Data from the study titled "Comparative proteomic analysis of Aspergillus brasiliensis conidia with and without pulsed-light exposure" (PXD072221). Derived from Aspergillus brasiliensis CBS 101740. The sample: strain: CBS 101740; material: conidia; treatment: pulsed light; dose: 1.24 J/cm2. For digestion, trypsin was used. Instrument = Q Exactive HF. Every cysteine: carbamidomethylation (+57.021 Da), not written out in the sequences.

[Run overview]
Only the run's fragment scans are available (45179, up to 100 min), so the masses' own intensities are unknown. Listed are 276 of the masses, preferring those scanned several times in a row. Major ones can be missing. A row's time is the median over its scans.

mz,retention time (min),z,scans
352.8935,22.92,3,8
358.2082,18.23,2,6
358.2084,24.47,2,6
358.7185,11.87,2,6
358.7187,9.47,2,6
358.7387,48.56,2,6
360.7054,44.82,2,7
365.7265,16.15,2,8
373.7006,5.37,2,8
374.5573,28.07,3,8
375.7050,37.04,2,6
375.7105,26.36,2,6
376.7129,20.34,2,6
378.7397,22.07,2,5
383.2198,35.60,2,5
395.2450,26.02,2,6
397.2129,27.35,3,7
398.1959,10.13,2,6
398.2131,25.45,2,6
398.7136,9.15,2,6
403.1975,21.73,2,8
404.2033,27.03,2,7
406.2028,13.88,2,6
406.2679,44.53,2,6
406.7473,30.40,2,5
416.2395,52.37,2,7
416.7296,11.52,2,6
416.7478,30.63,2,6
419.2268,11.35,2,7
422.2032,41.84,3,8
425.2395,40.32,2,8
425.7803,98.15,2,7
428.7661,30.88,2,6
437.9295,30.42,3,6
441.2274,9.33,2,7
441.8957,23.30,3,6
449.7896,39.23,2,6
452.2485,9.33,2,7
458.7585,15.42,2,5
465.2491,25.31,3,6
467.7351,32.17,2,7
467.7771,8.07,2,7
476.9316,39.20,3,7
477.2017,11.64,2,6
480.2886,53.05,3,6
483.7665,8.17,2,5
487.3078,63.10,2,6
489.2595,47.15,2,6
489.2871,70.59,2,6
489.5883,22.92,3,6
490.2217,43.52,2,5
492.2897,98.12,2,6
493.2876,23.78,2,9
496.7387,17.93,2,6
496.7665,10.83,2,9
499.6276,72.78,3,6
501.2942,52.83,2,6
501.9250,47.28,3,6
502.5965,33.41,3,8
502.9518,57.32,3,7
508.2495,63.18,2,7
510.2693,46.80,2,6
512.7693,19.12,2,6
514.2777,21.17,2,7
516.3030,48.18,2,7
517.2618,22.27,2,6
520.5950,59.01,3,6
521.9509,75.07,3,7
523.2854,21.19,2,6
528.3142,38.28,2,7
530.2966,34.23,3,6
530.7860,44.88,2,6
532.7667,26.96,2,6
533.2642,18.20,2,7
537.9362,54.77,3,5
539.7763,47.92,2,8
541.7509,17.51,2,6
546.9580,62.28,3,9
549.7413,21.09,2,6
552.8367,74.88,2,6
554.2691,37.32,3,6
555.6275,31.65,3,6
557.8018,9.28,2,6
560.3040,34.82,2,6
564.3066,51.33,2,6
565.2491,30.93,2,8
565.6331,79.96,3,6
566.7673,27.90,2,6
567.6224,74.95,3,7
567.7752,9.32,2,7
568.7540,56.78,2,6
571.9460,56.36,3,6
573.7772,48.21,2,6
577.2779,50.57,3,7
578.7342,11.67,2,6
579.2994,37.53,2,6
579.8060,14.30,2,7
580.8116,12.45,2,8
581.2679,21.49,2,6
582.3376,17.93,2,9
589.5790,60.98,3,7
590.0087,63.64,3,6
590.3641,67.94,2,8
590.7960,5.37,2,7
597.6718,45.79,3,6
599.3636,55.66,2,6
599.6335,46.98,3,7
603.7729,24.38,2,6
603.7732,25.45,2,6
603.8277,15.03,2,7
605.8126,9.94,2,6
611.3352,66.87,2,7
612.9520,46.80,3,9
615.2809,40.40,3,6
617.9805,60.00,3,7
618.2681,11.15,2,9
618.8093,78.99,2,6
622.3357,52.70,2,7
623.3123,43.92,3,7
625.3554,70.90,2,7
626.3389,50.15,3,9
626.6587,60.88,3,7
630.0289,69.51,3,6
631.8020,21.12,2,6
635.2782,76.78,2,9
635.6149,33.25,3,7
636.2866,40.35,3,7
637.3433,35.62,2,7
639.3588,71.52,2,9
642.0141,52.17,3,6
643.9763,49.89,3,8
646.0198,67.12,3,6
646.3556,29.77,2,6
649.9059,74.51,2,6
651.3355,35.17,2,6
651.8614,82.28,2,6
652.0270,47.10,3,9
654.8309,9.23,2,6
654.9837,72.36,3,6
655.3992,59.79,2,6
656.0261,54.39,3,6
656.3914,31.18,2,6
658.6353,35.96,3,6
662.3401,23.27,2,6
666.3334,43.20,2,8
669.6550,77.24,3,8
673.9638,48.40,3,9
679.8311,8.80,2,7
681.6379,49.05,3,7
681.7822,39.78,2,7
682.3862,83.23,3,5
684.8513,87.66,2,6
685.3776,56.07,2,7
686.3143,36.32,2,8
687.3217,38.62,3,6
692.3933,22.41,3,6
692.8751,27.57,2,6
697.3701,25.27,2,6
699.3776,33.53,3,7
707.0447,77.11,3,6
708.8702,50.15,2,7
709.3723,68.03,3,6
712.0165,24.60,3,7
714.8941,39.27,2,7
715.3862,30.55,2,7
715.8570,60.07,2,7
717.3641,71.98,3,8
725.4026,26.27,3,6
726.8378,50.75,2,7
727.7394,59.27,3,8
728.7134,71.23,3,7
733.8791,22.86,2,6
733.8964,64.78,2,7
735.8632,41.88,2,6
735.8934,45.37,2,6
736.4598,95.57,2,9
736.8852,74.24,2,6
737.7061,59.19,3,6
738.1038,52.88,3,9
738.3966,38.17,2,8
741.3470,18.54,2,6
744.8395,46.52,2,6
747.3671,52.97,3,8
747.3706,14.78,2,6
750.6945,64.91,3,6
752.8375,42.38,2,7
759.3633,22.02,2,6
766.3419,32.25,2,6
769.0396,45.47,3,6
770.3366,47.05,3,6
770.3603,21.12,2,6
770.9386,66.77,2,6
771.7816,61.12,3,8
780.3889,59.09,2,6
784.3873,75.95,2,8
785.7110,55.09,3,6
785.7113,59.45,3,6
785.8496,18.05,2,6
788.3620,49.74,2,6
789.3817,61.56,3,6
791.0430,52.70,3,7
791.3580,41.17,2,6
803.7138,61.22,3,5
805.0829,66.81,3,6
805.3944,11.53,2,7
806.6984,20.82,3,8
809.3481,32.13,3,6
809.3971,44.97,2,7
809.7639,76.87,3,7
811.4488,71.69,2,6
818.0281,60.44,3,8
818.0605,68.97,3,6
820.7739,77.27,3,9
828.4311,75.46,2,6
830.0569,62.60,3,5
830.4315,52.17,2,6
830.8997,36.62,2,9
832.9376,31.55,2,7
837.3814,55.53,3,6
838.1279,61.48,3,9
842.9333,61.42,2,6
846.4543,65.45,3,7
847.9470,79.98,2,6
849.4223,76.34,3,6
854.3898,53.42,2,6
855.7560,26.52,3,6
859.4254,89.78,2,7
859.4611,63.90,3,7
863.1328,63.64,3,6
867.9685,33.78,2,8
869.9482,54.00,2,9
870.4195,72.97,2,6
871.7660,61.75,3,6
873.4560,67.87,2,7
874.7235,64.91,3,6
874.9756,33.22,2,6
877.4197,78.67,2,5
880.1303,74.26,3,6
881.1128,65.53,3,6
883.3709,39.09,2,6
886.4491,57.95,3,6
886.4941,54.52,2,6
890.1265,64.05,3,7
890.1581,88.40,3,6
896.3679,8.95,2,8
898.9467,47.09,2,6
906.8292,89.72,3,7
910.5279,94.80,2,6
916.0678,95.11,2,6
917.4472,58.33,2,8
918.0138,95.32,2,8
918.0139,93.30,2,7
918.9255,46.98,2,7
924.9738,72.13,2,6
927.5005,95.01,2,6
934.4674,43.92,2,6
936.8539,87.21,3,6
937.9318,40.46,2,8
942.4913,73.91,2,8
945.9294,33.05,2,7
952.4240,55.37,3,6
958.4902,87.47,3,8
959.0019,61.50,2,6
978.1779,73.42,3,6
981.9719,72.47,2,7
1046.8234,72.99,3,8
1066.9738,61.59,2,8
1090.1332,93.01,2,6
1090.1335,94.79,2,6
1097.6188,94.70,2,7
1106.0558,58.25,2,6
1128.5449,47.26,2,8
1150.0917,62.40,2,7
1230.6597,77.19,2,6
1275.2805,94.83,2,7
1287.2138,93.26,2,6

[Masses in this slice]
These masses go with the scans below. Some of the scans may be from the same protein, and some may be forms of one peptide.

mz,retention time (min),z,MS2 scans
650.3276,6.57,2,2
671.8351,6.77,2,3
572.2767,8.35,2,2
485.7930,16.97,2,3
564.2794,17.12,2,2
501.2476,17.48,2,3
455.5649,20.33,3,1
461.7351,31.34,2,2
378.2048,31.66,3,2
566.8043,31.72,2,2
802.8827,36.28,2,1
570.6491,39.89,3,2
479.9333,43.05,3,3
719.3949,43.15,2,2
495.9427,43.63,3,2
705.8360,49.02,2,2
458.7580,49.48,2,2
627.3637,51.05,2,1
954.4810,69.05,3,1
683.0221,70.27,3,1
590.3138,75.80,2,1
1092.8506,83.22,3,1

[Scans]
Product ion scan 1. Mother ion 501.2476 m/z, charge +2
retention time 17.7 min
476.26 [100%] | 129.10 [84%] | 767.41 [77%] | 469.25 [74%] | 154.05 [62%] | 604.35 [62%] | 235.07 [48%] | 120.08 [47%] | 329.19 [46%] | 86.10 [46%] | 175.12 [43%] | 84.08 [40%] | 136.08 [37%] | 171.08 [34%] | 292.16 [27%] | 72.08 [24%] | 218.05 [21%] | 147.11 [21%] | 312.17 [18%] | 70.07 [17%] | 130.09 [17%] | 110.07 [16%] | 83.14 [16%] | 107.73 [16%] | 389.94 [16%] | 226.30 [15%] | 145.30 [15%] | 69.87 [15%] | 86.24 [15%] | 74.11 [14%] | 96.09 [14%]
Explained peaks: 70.07 immonium P, 84.08 immonium K-17, 120.08 immonium F, 136.08 immonium Y, 171.08 b2-64, 175.12 y1, 235.07 b2, 292.16 internal YK, 312.17 y3-17, 329.19 y3, 469.25 p-64^2, 476.26 y4, 604.35 y5, 767.41 y6
Assignment: SM[Oxidation]YKFPGR [secure, 99%]

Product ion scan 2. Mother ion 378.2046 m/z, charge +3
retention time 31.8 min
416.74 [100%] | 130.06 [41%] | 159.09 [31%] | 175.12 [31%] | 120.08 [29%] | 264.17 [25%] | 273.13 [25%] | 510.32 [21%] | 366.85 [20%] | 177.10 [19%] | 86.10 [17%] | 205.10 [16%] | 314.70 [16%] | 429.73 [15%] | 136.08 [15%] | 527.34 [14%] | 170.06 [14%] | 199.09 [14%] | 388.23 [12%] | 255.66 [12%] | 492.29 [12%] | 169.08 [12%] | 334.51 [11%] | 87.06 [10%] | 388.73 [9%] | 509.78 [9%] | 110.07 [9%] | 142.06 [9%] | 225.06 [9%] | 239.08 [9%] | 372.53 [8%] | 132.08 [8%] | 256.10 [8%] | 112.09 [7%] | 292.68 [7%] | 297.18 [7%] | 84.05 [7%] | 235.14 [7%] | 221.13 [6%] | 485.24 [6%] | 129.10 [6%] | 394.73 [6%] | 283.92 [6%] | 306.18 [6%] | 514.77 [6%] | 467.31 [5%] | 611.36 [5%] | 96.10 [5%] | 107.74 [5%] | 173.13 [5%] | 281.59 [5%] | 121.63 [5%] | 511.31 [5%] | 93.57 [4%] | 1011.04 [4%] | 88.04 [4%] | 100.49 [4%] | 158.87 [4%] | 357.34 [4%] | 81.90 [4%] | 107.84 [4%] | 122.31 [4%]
Explained peaks: 87.06 a1, 112.09 immonium R-17, 120.08 immonium F, 159.09 immonium W, 175.12 y1, 177.10 internal GF-28, 205.10 internal GF, 255.66 y4-17^2, 264.17 y4^2, 273.13 a2, 306.18 y5-17^2, 314.70 y5^2, 372.53 p-17^3, 388.23 y6^2, 416.74 y7^2, 509.78 y8^2, 510.32 y4-17, 527.34 y4, 611.36 y5-17
Assignment: NWGFTPVRR [secure, 99%]

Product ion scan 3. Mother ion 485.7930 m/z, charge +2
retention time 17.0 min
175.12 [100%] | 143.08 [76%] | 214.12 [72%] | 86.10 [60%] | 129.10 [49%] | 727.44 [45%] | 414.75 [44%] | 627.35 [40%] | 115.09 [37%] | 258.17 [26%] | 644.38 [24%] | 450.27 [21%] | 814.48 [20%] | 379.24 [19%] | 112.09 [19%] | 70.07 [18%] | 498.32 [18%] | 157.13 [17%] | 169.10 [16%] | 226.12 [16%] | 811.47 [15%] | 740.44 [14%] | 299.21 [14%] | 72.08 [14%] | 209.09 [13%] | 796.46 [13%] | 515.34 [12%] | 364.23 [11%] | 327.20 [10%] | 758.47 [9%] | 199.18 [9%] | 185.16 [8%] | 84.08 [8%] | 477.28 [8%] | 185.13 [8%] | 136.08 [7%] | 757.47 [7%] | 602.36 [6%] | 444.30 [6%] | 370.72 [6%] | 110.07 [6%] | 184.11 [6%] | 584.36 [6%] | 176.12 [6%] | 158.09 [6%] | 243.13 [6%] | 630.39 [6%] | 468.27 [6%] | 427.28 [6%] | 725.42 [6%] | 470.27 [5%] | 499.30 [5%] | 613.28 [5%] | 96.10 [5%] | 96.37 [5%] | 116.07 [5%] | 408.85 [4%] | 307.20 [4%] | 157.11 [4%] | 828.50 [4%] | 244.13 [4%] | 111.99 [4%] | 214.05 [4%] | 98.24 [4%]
Explained peaks: 86.10 immonium L/I, 112.09 immonium R-17, 115.09 a2, 143.08 b2, 157.11 y1-18, 157.13 internal AI-28, 158.09 y1-17, 175.12 y1, 185.13 internal AI, 214.12 b3, 243.13 internal IE, 258.17 y4^2, 299.21 a4, 327.20 b4, 370.72 y6-17^2, 379.24 y6^2, 414.75 y7^2, 427.28 y3-17, 444.30 y3, 450.27 y8^2, 470.27 internal EALR, 477.28 p-17^2, 498.32 y4-17, 515.34 y4, 627.35 y5-17, 644.38 y5, 740.44 y6-17, 757.47 y6, 796.46 b8, 811.47 y7-17, 828.50 y7
Assignment: AAAIEALRR [secure, 99%]

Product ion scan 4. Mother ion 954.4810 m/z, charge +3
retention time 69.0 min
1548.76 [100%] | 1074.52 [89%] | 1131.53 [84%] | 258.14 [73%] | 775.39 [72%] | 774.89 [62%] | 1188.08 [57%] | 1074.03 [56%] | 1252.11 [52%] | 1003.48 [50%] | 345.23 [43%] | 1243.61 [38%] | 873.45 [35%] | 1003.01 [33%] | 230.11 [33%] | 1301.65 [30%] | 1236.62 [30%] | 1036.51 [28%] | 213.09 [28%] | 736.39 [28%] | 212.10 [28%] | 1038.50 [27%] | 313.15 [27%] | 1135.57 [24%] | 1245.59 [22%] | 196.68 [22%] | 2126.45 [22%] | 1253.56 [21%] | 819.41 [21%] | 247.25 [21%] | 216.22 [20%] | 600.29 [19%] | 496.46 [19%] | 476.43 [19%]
Explained peaks: 258.14 b3, 345.23 y3, 1003.01 y16^2, 1038.50 y17^2, 1074.03 y18^2, 1074.52 y18^2 M+1, 1131.53 y19^2, 1188.08 y20^2, 1243.61 y21-17^2, 1252.11 y21^2, 1301.65 y22^2
Assignment: SAVVQIDAAPFRQWYEAHYGQPIGR picked at isotope +2 [probable, 90%]

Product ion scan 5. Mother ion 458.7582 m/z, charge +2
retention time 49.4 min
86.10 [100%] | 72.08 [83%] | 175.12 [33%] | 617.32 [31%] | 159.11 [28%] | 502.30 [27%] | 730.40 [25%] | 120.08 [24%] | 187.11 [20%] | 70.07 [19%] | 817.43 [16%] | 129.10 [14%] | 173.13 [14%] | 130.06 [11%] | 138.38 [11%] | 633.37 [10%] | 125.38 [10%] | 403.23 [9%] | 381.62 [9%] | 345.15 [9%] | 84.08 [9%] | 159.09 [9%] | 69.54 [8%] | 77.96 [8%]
Explained peaks: 72.08 immonium V, 86.10 immonium L/I, 159.11 a2, 175.12 y1, 187.11 b2, 403.23 y3, 502.30 y4, 617.32 y5, 730.40 y6, 817.43 y7
Assignment: VSLDVLDR [secure, 99%]

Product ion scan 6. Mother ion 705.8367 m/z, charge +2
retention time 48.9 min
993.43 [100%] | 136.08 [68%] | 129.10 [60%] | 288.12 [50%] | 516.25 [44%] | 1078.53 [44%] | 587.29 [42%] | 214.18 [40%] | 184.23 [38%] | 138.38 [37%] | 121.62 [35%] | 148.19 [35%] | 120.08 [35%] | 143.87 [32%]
Explained peaks: 120.08 immonium F, 136.08 immonium Y, 288.12 y3-17, 516.25 b4, 587.29 b5, 993.43 b8
Assignment: RFPDAYENLSQA [probable, 90%]

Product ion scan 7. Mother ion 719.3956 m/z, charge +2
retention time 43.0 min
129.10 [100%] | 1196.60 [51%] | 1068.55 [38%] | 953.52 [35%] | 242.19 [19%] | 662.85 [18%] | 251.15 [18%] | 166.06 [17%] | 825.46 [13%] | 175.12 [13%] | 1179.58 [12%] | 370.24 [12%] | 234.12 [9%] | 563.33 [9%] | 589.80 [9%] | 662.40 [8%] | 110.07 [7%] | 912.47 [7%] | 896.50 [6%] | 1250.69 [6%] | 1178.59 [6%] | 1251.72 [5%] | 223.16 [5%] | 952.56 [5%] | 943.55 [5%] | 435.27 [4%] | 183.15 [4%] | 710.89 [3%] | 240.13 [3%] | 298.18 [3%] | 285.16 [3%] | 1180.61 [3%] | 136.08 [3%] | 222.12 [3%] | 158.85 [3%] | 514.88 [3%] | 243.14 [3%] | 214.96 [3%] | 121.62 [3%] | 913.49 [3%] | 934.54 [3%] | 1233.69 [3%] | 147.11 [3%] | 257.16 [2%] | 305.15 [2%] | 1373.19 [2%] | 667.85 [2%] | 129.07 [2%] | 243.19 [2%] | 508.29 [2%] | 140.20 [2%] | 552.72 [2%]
Explained peaks: 129.07 internal GA, 136.08 immonium Y, 175.12 y1, 242.19 b2, 257.16 internal KQ, 370.24 b3, 435.27 y3, 563.33 y4, 589.80 y10-18^2, 662.40 y5, 662.85 y11^2, 825.46 y6, 896.50 y7, 953.52 y8, 1068.55 y9, 1178.59 y10-18, 1179.58 y10-17, 1196.60 y10
Assignment: LKQDGAYVQFLR [secure, 99%]

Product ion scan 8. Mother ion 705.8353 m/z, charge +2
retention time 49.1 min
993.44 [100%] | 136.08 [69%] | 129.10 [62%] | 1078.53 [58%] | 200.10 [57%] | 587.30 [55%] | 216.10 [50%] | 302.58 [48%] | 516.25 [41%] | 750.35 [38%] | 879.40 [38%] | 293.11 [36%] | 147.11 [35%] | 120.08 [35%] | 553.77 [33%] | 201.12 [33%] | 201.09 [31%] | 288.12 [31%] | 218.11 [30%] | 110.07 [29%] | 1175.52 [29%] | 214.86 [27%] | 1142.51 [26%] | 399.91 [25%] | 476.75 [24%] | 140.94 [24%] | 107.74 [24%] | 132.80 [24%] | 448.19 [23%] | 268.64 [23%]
Same precursor as scan 6 and at about the same time. Shared peaks include scan 6's b4, b5 and b8.
Explained peaks: 120.08 immonium F, 136.08 immonium Y, 200.10 y2-18, 201.09 y2-17, 201.12 internal LS, 216.10 internal SQ, 218.11 y2, 288.12 y3-17, 293.11 internal YE, 516.25 b4, 553.77 b9^2, 587.30 b5, 750.35 b6, 879.40 b7, 993.44 b8
Assignment: RFPDAYENLSQA [secure, 99%]

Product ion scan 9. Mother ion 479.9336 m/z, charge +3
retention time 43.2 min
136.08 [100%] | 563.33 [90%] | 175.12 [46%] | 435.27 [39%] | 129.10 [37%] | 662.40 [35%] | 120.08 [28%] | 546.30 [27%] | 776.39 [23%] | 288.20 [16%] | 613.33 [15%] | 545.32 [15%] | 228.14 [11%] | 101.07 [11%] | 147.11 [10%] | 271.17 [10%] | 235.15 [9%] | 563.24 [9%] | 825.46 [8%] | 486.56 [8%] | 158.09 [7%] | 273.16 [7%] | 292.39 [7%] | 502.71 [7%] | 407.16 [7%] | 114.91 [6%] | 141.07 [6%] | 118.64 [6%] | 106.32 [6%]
Same neutral mass as scan 7, at another charge and at about the same time. Shared peaks include that scan's y1, y3, y4, y5 and y6.
Explained peaks: 101.07 immonium Q, 120.08 immonium F, 136.08 immonium Y, 158.09 y1-17, 175.12 y1, 228.14 internal VQ, 271.17 y2-17, 288.20 y2, 435.27 y3, 545.32 y4-18, 546.30 y4-17, 563.33 y4, 613.33 b6, 662.40 y5, 776.39 b7, 825.46 y6
Assignment: LKQDGAYVQFLR [secure, 98%]

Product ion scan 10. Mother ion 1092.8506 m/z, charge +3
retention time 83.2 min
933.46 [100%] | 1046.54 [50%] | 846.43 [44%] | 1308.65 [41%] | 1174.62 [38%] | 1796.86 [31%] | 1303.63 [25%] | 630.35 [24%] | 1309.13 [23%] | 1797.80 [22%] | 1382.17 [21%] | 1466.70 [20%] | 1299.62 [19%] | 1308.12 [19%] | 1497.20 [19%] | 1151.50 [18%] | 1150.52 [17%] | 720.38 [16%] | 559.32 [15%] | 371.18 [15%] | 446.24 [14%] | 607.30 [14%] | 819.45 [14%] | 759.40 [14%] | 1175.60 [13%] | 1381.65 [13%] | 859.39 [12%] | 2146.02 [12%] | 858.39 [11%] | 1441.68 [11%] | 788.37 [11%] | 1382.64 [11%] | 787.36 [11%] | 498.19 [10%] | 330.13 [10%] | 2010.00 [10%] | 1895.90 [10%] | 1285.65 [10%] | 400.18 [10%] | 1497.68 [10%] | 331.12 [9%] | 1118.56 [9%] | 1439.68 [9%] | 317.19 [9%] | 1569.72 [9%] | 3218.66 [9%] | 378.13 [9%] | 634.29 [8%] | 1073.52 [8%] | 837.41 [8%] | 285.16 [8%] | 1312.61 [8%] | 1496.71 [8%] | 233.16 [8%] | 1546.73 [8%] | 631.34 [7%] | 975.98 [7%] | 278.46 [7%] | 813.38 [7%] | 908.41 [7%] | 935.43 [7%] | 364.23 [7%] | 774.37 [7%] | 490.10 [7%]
Explained peaks: 285.16 b3, 317.19 y3, 330.13 internal VDD, 331.12 internal SNE, 371.18 internal PLC, 378.13 internal DDF, 400.18 b4, 446.24 y4, 498.19 b5-17, 559.32 y5, 607.30 internal PLCVH, 630.35 y6, 720.38 internal PLCVHL, 759.40 y7, 846.43 y8, 933.46 y9, 1046.54 y10, 1073.52 y19^2, 1174.62 y11, 1285.65 y12-18, 1299.62 y23-17^2, 1303.63 y12, 1308.12 y23^2, 1381.65 b12, 1466.70 y13, 1496.71 y26^2, 1497.20 y26^2 M+1, 1796.86 y16, 1895.90 y17, 2146.02 y19
Assignment: ANVDDFPLCVHLVSNEYEQLSSEALEAAR [secure, 99%]

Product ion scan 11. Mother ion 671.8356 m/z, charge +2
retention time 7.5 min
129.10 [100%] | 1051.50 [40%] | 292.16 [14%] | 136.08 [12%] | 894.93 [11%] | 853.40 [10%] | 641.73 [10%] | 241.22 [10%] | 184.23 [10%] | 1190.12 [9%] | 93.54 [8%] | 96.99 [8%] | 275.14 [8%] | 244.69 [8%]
Explained peaks: 129.10 y1-18, 136.08 immonium Y, 275.14 b2-17, 292.16 b2, 853.40 y7, 1051.50 y9
Assignment: YKPTTQAEYNK [uncertain, 60%]; alternatively another sequence or form [uncertain, 40%]

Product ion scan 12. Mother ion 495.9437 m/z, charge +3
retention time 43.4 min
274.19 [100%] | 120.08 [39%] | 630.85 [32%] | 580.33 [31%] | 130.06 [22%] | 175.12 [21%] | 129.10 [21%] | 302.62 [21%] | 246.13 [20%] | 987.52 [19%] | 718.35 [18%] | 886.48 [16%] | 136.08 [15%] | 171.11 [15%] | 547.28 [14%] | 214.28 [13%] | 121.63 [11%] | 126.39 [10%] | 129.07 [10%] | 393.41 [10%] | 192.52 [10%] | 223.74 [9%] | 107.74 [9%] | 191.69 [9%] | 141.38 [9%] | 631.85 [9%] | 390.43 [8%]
Explained peaks: 120.08 immonium F, 129.07 b2, 175.12 y1, 274.19 y2, 580.33 y10^2, 630.85 y11^2
Assignment: GAPTGFTVPIRDVR [probable, 90%]

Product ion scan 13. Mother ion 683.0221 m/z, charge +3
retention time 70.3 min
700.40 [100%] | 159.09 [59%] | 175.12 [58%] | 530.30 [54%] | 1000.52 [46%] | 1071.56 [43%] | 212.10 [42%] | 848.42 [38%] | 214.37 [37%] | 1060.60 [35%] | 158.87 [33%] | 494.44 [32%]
Explained peaks: 159.09 immonium W, 175.12 y1, 212.10 internal PN, 530.30 y5, 700.40 y7, 1000.52 y9, 1071.56 y10
Assignment: TDPNLANHLANWGINLAGR [probable, 90%]

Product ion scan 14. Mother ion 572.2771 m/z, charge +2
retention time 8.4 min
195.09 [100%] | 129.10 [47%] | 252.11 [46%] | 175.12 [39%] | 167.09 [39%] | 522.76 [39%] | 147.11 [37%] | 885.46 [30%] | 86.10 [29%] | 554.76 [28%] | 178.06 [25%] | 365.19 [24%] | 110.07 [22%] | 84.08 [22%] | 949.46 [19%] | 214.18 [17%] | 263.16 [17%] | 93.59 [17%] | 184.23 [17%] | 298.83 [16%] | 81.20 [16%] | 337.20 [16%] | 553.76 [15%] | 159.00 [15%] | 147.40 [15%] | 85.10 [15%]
Explained peaks: 84.08 immonium K-17, 86.10 immonium L/I, 110.07 immonium H, 129.10 y1-18, 147.11 y1, 167.09 a2, 195.09 b2, 252.11 b3, 337.20 a4, 365.19 b4, 885.46 y8-64, 949.46 y8
Assignment: GHGLIEENM[Oxidation]K [probable, 90%]

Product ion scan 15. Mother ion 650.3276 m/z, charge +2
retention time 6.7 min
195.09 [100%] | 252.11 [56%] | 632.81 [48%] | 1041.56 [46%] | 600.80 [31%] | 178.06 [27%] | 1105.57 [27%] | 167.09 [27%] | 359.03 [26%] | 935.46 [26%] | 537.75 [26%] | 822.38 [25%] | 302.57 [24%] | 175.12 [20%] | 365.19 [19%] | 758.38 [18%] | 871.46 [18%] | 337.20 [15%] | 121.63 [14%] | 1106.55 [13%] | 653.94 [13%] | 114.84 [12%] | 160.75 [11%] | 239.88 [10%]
Compared with scan 14, the neutral mass is about 156.10 Da heavier. Shared peaks include that scan's b2, b3 and b4. Shifted by that mass: scan 14's y8 to 1105.57 (y9 here).
Explained peaks: 167.09 a2, 175.12 y1, 195.09 b2, 252.11 b3, 337.20 a4, 365.19 b4, 758.38 y6-64, 822.38 y6, 871.46 y7-64, 935.46 y7, 1041.56 y9-64, 1105.57 y9
Assignment: GHGLIEENM[Oxidation]KR [secure, 99%]

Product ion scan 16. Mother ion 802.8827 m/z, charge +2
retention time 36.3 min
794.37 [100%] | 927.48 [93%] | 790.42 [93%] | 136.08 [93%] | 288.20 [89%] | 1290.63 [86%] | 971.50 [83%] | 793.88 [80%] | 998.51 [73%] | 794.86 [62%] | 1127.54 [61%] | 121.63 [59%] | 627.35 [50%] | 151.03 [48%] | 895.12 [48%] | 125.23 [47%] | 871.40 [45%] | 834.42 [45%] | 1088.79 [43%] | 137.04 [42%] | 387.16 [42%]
Explained peaks: 136.08 immonium Y, 627.35 y6, 790.42 y7, 793.88 p-18^2, 794.37 p-17^2, 927.48 y8, 998.51 y9, 1127.54 y10, 1290.63 y11
Assignment: QWYEAHYGQPIGR [secure, 99%]

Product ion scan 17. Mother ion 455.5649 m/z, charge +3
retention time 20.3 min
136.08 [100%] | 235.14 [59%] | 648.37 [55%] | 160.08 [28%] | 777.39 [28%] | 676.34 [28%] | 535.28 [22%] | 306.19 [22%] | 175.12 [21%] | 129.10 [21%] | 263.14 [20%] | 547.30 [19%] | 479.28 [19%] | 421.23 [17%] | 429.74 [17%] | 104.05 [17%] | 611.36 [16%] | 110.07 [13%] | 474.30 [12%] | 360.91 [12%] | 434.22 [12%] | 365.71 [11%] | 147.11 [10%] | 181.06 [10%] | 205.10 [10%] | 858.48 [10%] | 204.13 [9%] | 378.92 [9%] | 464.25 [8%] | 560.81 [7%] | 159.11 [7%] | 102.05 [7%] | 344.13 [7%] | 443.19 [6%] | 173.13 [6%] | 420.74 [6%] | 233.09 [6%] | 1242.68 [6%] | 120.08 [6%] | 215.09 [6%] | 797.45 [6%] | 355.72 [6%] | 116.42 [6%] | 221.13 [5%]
Explained peaks: 102.05 a1, 129.10 y1-18, 136.08 immonium Y, 147.11 y1, 204.13 y2, 365.71 y6^2, 420.74 y7-18^2, 421.23 y7-17^2, 429.74 y7^2, 479.28 y8^2, 560.81 y9^2, 858.48 y7
Assignment: EDYVQLRQEGK [secure, 99%]

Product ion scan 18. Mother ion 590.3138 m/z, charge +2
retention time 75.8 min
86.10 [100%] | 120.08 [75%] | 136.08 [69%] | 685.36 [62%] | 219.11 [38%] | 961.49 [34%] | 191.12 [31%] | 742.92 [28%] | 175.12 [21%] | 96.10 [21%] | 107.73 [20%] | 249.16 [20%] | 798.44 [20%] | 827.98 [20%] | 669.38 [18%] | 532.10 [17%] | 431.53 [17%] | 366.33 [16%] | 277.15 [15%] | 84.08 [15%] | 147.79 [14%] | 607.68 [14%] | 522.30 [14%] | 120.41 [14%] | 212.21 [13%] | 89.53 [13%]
Explained peaks: 86.10 immonium L/I, 120.08 immonium F, 136.08 immonium Y, 175.12 y1, 191.12 a2, 219.11 b2, 249.16 internal YI-28, 277.15 internal YI, 522.30 y4, 685.36 y5, 798.44 y6
Assignment: FAYIYIFSR [secure, 99%]

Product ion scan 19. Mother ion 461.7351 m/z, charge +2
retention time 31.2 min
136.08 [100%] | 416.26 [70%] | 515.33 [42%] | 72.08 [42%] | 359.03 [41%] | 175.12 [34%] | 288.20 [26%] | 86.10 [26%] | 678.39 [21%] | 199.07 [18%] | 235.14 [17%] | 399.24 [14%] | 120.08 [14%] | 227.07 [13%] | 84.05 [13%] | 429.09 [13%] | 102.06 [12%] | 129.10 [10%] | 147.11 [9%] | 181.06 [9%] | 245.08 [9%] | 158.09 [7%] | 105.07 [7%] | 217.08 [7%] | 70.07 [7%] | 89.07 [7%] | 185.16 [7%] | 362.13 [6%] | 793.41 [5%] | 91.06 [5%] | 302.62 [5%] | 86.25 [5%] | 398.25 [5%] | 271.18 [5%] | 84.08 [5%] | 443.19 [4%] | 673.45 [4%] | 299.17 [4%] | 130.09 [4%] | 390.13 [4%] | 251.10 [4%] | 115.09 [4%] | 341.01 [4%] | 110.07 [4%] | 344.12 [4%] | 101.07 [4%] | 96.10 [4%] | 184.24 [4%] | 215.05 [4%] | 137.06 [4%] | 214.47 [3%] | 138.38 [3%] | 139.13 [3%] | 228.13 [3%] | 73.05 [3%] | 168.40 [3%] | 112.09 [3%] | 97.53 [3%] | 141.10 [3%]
Explained peaks: 72.08 immonium V, 84.05 immonium E-18, 86.10 immonium L/I, 101.07 immonium Q, 102.06 a1, 112.09 immonium R-17, 136.08 immonium Y, 158.09 y1-17, 175.12 y1, 217.08 a2, 227.07 b2-18, 228.13 internal VQ, 245.08 b2, 271.18 y2-17, 288.20 y2, 390.13 b3-18, 398.25 y3-18, 399.24 y3-17, 416.26 y3, 515.33 y4, 678.39 y5, 793.41 y6
Assignment: EDYVQLR [secure, 99%]

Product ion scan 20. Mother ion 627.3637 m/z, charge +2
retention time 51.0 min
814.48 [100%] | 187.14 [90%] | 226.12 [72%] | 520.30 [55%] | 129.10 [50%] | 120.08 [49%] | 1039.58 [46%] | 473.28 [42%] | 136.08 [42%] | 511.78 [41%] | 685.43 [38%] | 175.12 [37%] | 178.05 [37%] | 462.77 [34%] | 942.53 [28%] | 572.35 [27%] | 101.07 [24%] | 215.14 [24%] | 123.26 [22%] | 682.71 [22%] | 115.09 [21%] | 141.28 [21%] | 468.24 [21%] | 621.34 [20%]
Explained peaks: 101.07 immonium Q, 175.12 y1, 187.14 a2, 215.14 b2, 226.12 internal PQ, 462.77 y8-18^2, 468.24 internal LPQE, 473.28 y4, 511.78 y9-17^2, 520.30 y9^2, 572.35 y5, 685.43 y6, 814.48 y7, 942.53 y8, 1039.58 y9
Assignment: TLPQELVINAR [secure, 99%]

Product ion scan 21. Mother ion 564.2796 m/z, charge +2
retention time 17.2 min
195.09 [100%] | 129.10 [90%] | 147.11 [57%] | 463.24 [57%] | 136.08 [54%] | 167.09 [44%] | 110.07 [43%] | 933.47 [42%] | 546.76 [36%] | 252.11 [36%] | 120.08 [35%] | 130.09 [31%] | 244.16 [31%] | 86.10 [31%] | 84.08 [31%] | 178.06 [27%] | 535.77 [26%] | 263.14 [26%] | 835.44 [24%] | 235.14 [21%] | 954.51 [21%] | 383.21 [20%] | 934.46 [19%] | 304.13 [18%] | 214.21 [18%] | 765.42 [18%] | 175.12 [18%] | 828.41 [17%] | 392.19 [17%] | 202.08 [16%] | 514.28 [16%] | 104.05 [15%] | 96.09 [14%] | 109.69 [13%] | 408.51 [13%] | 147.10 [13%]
Compared with scan 14, this peptide measures about 16.00 Da lighter. Shared peaks include that scan's b2, b3 and y1. Moved by the same mass: that scan's y8 to 933.47.
Explained peaks: 84.08 immonium K-17, 86.10 immonium L/I, 104.05 immonium M, 110.07 immonium H, 129.10 y1-18, 130.09 y1-17, 147.11 y1, 167.09 a2, 195.09 b2, 252.11 b3, 392.19 y3, 535.77 y9^2, 933.47 y8
Assignment: GHGLIEENMK [secure, 98%]

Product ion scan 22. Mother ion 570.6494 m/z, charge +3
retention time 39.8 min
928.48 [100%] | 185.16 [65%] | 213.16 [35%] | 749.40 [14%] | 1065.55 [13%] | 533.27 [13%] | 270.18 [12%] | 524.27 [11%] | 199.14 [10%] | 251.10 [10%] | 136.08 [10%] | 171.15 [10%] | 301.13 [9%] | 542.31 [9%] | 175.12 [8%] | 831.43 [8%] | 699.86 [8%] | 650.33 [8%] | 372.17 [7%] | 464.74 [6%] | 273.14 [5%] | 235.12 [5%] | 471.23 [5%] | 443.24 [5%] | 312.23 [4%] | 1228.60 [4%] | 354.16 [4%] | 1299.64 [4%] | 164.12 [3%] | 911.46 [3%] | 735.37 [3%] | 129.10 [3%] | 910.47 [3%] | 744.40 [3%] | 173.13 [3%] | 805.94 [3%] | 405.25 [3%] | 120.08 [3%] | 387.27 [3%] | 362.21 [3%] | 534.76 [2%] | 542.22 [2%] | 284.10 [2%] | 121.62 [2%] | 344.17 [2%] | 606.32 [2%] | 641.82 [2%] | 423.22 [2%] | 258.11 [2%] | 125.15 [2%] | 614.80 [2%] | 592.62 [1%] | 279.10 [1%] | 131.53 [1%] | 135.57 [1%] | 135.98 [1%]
Explained peaks: 136.08 immonium Y, 171.15 internal VV-28, 175.12 y1, 185.16 a2, 199.14 internal VV, 213.16 b2, 235.12 internal HP, 270.18 internal VVA, 273.14 internal YH-28, 301.13 internal YH, 312.23 b3, 372.17 internal AYH, 387.27 y3, 464.74 y8^2, 471.23 internal VAYH, 524.27 y9-18^2, 533.27 y9^2, 542.22 internal PSNNE, 614.80 y10^2, 641.82 y11-17^2, 650.33 y11^2, 699.86 y12^2, 744.40 y6, 749.40 y13^2, 805.94 y14^2, 831.43 y7, 910.47 y8-18, 911.46 y8-17, 928.48 y8, 1065.55 y9, 1228.60 y10, 1299.64 y11
Assignment: VIVVAYHPSNNELVR [secure, 99%]

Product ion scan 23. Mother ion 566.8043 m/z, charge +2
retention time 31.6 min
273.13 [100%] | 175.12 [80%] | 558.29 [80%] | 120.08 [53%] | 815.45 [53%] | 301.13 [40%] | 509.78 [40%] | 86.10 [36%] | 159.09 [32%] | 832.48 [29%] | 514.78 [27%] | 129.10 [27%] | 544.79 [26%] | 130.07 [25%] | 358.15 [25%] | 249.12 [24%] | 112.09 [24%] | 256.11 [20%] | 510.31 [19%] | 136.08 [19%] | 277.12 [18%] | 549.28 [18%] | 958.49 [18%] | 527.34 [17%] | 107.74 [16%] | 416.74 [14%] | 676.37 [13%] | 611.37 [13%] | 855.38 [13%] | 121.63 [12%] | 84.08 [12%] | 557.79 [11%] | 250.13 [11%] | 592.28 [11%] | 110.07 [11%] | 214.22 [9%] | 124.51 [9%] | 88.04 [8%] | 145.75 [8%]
Same neutral mass as scan 2, in a different charge state and at about the same time. Shared peaks include that scan's y1, y4, y7^2 and y8^2.
Explained peaks: 112.09 immonium R-17, 120.08 immonium F, 159.09 immonium W, 175.12 y1, 249.12 internal FT, 273.13 a2, 301.13 b2, 358.15 b3, 416.74 y7^2, 509.78 y8^2, 510.31 y4-17, 527.34 y4, 557.79 p-18^2, 558.29 p-17^2, 611.37 y5-17, 815.45 y7-17, 832.48 y7, 958.49 b8
Assignment: NWGFTPVRR [secure, 98%]

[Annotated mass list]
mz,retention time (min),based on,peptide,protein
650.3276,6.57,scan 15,GHGLIEENM[Oxidation]KR,Uncharacterized protein (A0A1L9U6M8)
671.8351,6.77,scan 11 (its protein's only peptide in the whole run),YKPTTQAEYNK (uncertain),"Fe2OG dioxygenase domain-containing protein (A0A1L9UT12), if the peptide is right (rests on one peptide)"
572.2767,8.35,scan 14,GHGLIEENM[Oxidation]K,Uncharacterized protein (A0A1L9U6M8)
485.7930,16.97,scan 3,AAAIEALRR,Uncharacterized protein (A0A1L9U6M8)
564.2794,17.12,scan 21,GHGLIEENMK,Uncharacterized protein (A0A1L9U6M8)
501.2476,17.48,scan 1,SM[Oxidation]YKFPGR,Uncharacterized protein (A0A1L9U6M8)
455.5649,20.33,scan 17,EDYVQLRQEGK,Uncharacterized protein (A0A1L9U6M8)
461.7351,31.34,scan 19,EDYVQLR,Uncharacterized protein (A0A1L9U6M8)
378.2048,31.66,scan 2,NWGFTPVRR,Uncharacterized protein (A0A1L9U6M8)
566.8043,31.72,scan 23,NWGFTPVRR,Uncharacterized protein (A0A1L9U6M8)
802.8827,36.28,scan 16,QWYEAHYGQPIGR,40S ribosomal protein S8 (A0A1L9UTP4)
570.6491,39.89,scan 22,VIVVAYHPSNNELVR,40S ribosomal protein S8 (A0A1L9UTP4)
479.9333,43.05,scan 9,LKQDGAYVQFLR,Uncharacterized protein (A0A1L9U6M8)
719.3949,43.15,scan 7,LKQDGAYVQFLR,Uncharacterized protein (A0A1L9U6M8)
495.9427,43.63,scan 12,GAPTGFTVPIRDVR,"C-1-tetrahydrofolate synthase, cytoplasmic (A0A1L9UVK4)"
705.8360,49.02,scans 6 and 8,RFPDAYENLSQA,Uncharacterized protein (A0A1L9U6M8)
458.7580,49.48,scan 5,VSLDVLDR,"C-1-tetrahydrofolate synthase, cytoplasmic (A0A1L9UVK4)"
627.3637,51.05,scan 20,TLPQELVINAR,Ubiquitin carboxyl-terminal hydrolase (A0A1L9UV15)
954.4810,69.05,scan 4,SAVVQIDAAPFRQWYEAHYGQPIGR picked at isotope +2,40S ribosomal protein S8 (A0A1L9UTP4)
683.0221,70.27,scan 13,TDPNLANHLANWGINLAGR,Ubiquitin carboxyl-terminal hydrolase (A0A1L9UV15)
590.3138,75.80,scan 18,FAYIYIFSR,Ubiquitin carboxyl-terminal hydrolase (A0A1L9UV15)
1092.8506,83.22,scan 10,ANVDDFPLCVHLVSNEYEQLSSEALEAAR,Uncharacterized protein (A0A1L9U6M8)

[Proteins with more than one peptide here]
- Scans 1, 2, 3, 6, 7, 8, 9, 10, 14, 15, 17, 19, 21 and 23: 10 peptides of Uncharacterized protein (ASPBRDRAFT_186543, A0A1L9U6M8). These scans cover residues 41-69, 146-162 and 170-223 of its 223 residues.
- Scans 4, 16 and 22: 3 peptides of 40S ribosomal protein S8 (ASPBRDRAFT_193785, A0A1L9UTP4). These scans cover residues 78-92 and 99-123 of its 200 residues.
- Scans 5 and 12: 2 peptides of C-1-tetrahydrofolate synthase, cytoplasmic (ASPBRDRAFT_116680, A0A1L9UVK4). These scans cover residues 350-357 and 883-896 of its 939 residues.
- Scans 13, 18 and 20: 3 peptides of Ubiquitin carboxyl-terminal hydrolase (ASPBRDRAFT_191639, A0A1L9UV15). These scans cover residues 246-264, 523-533 and 771-779 of its 780 residues.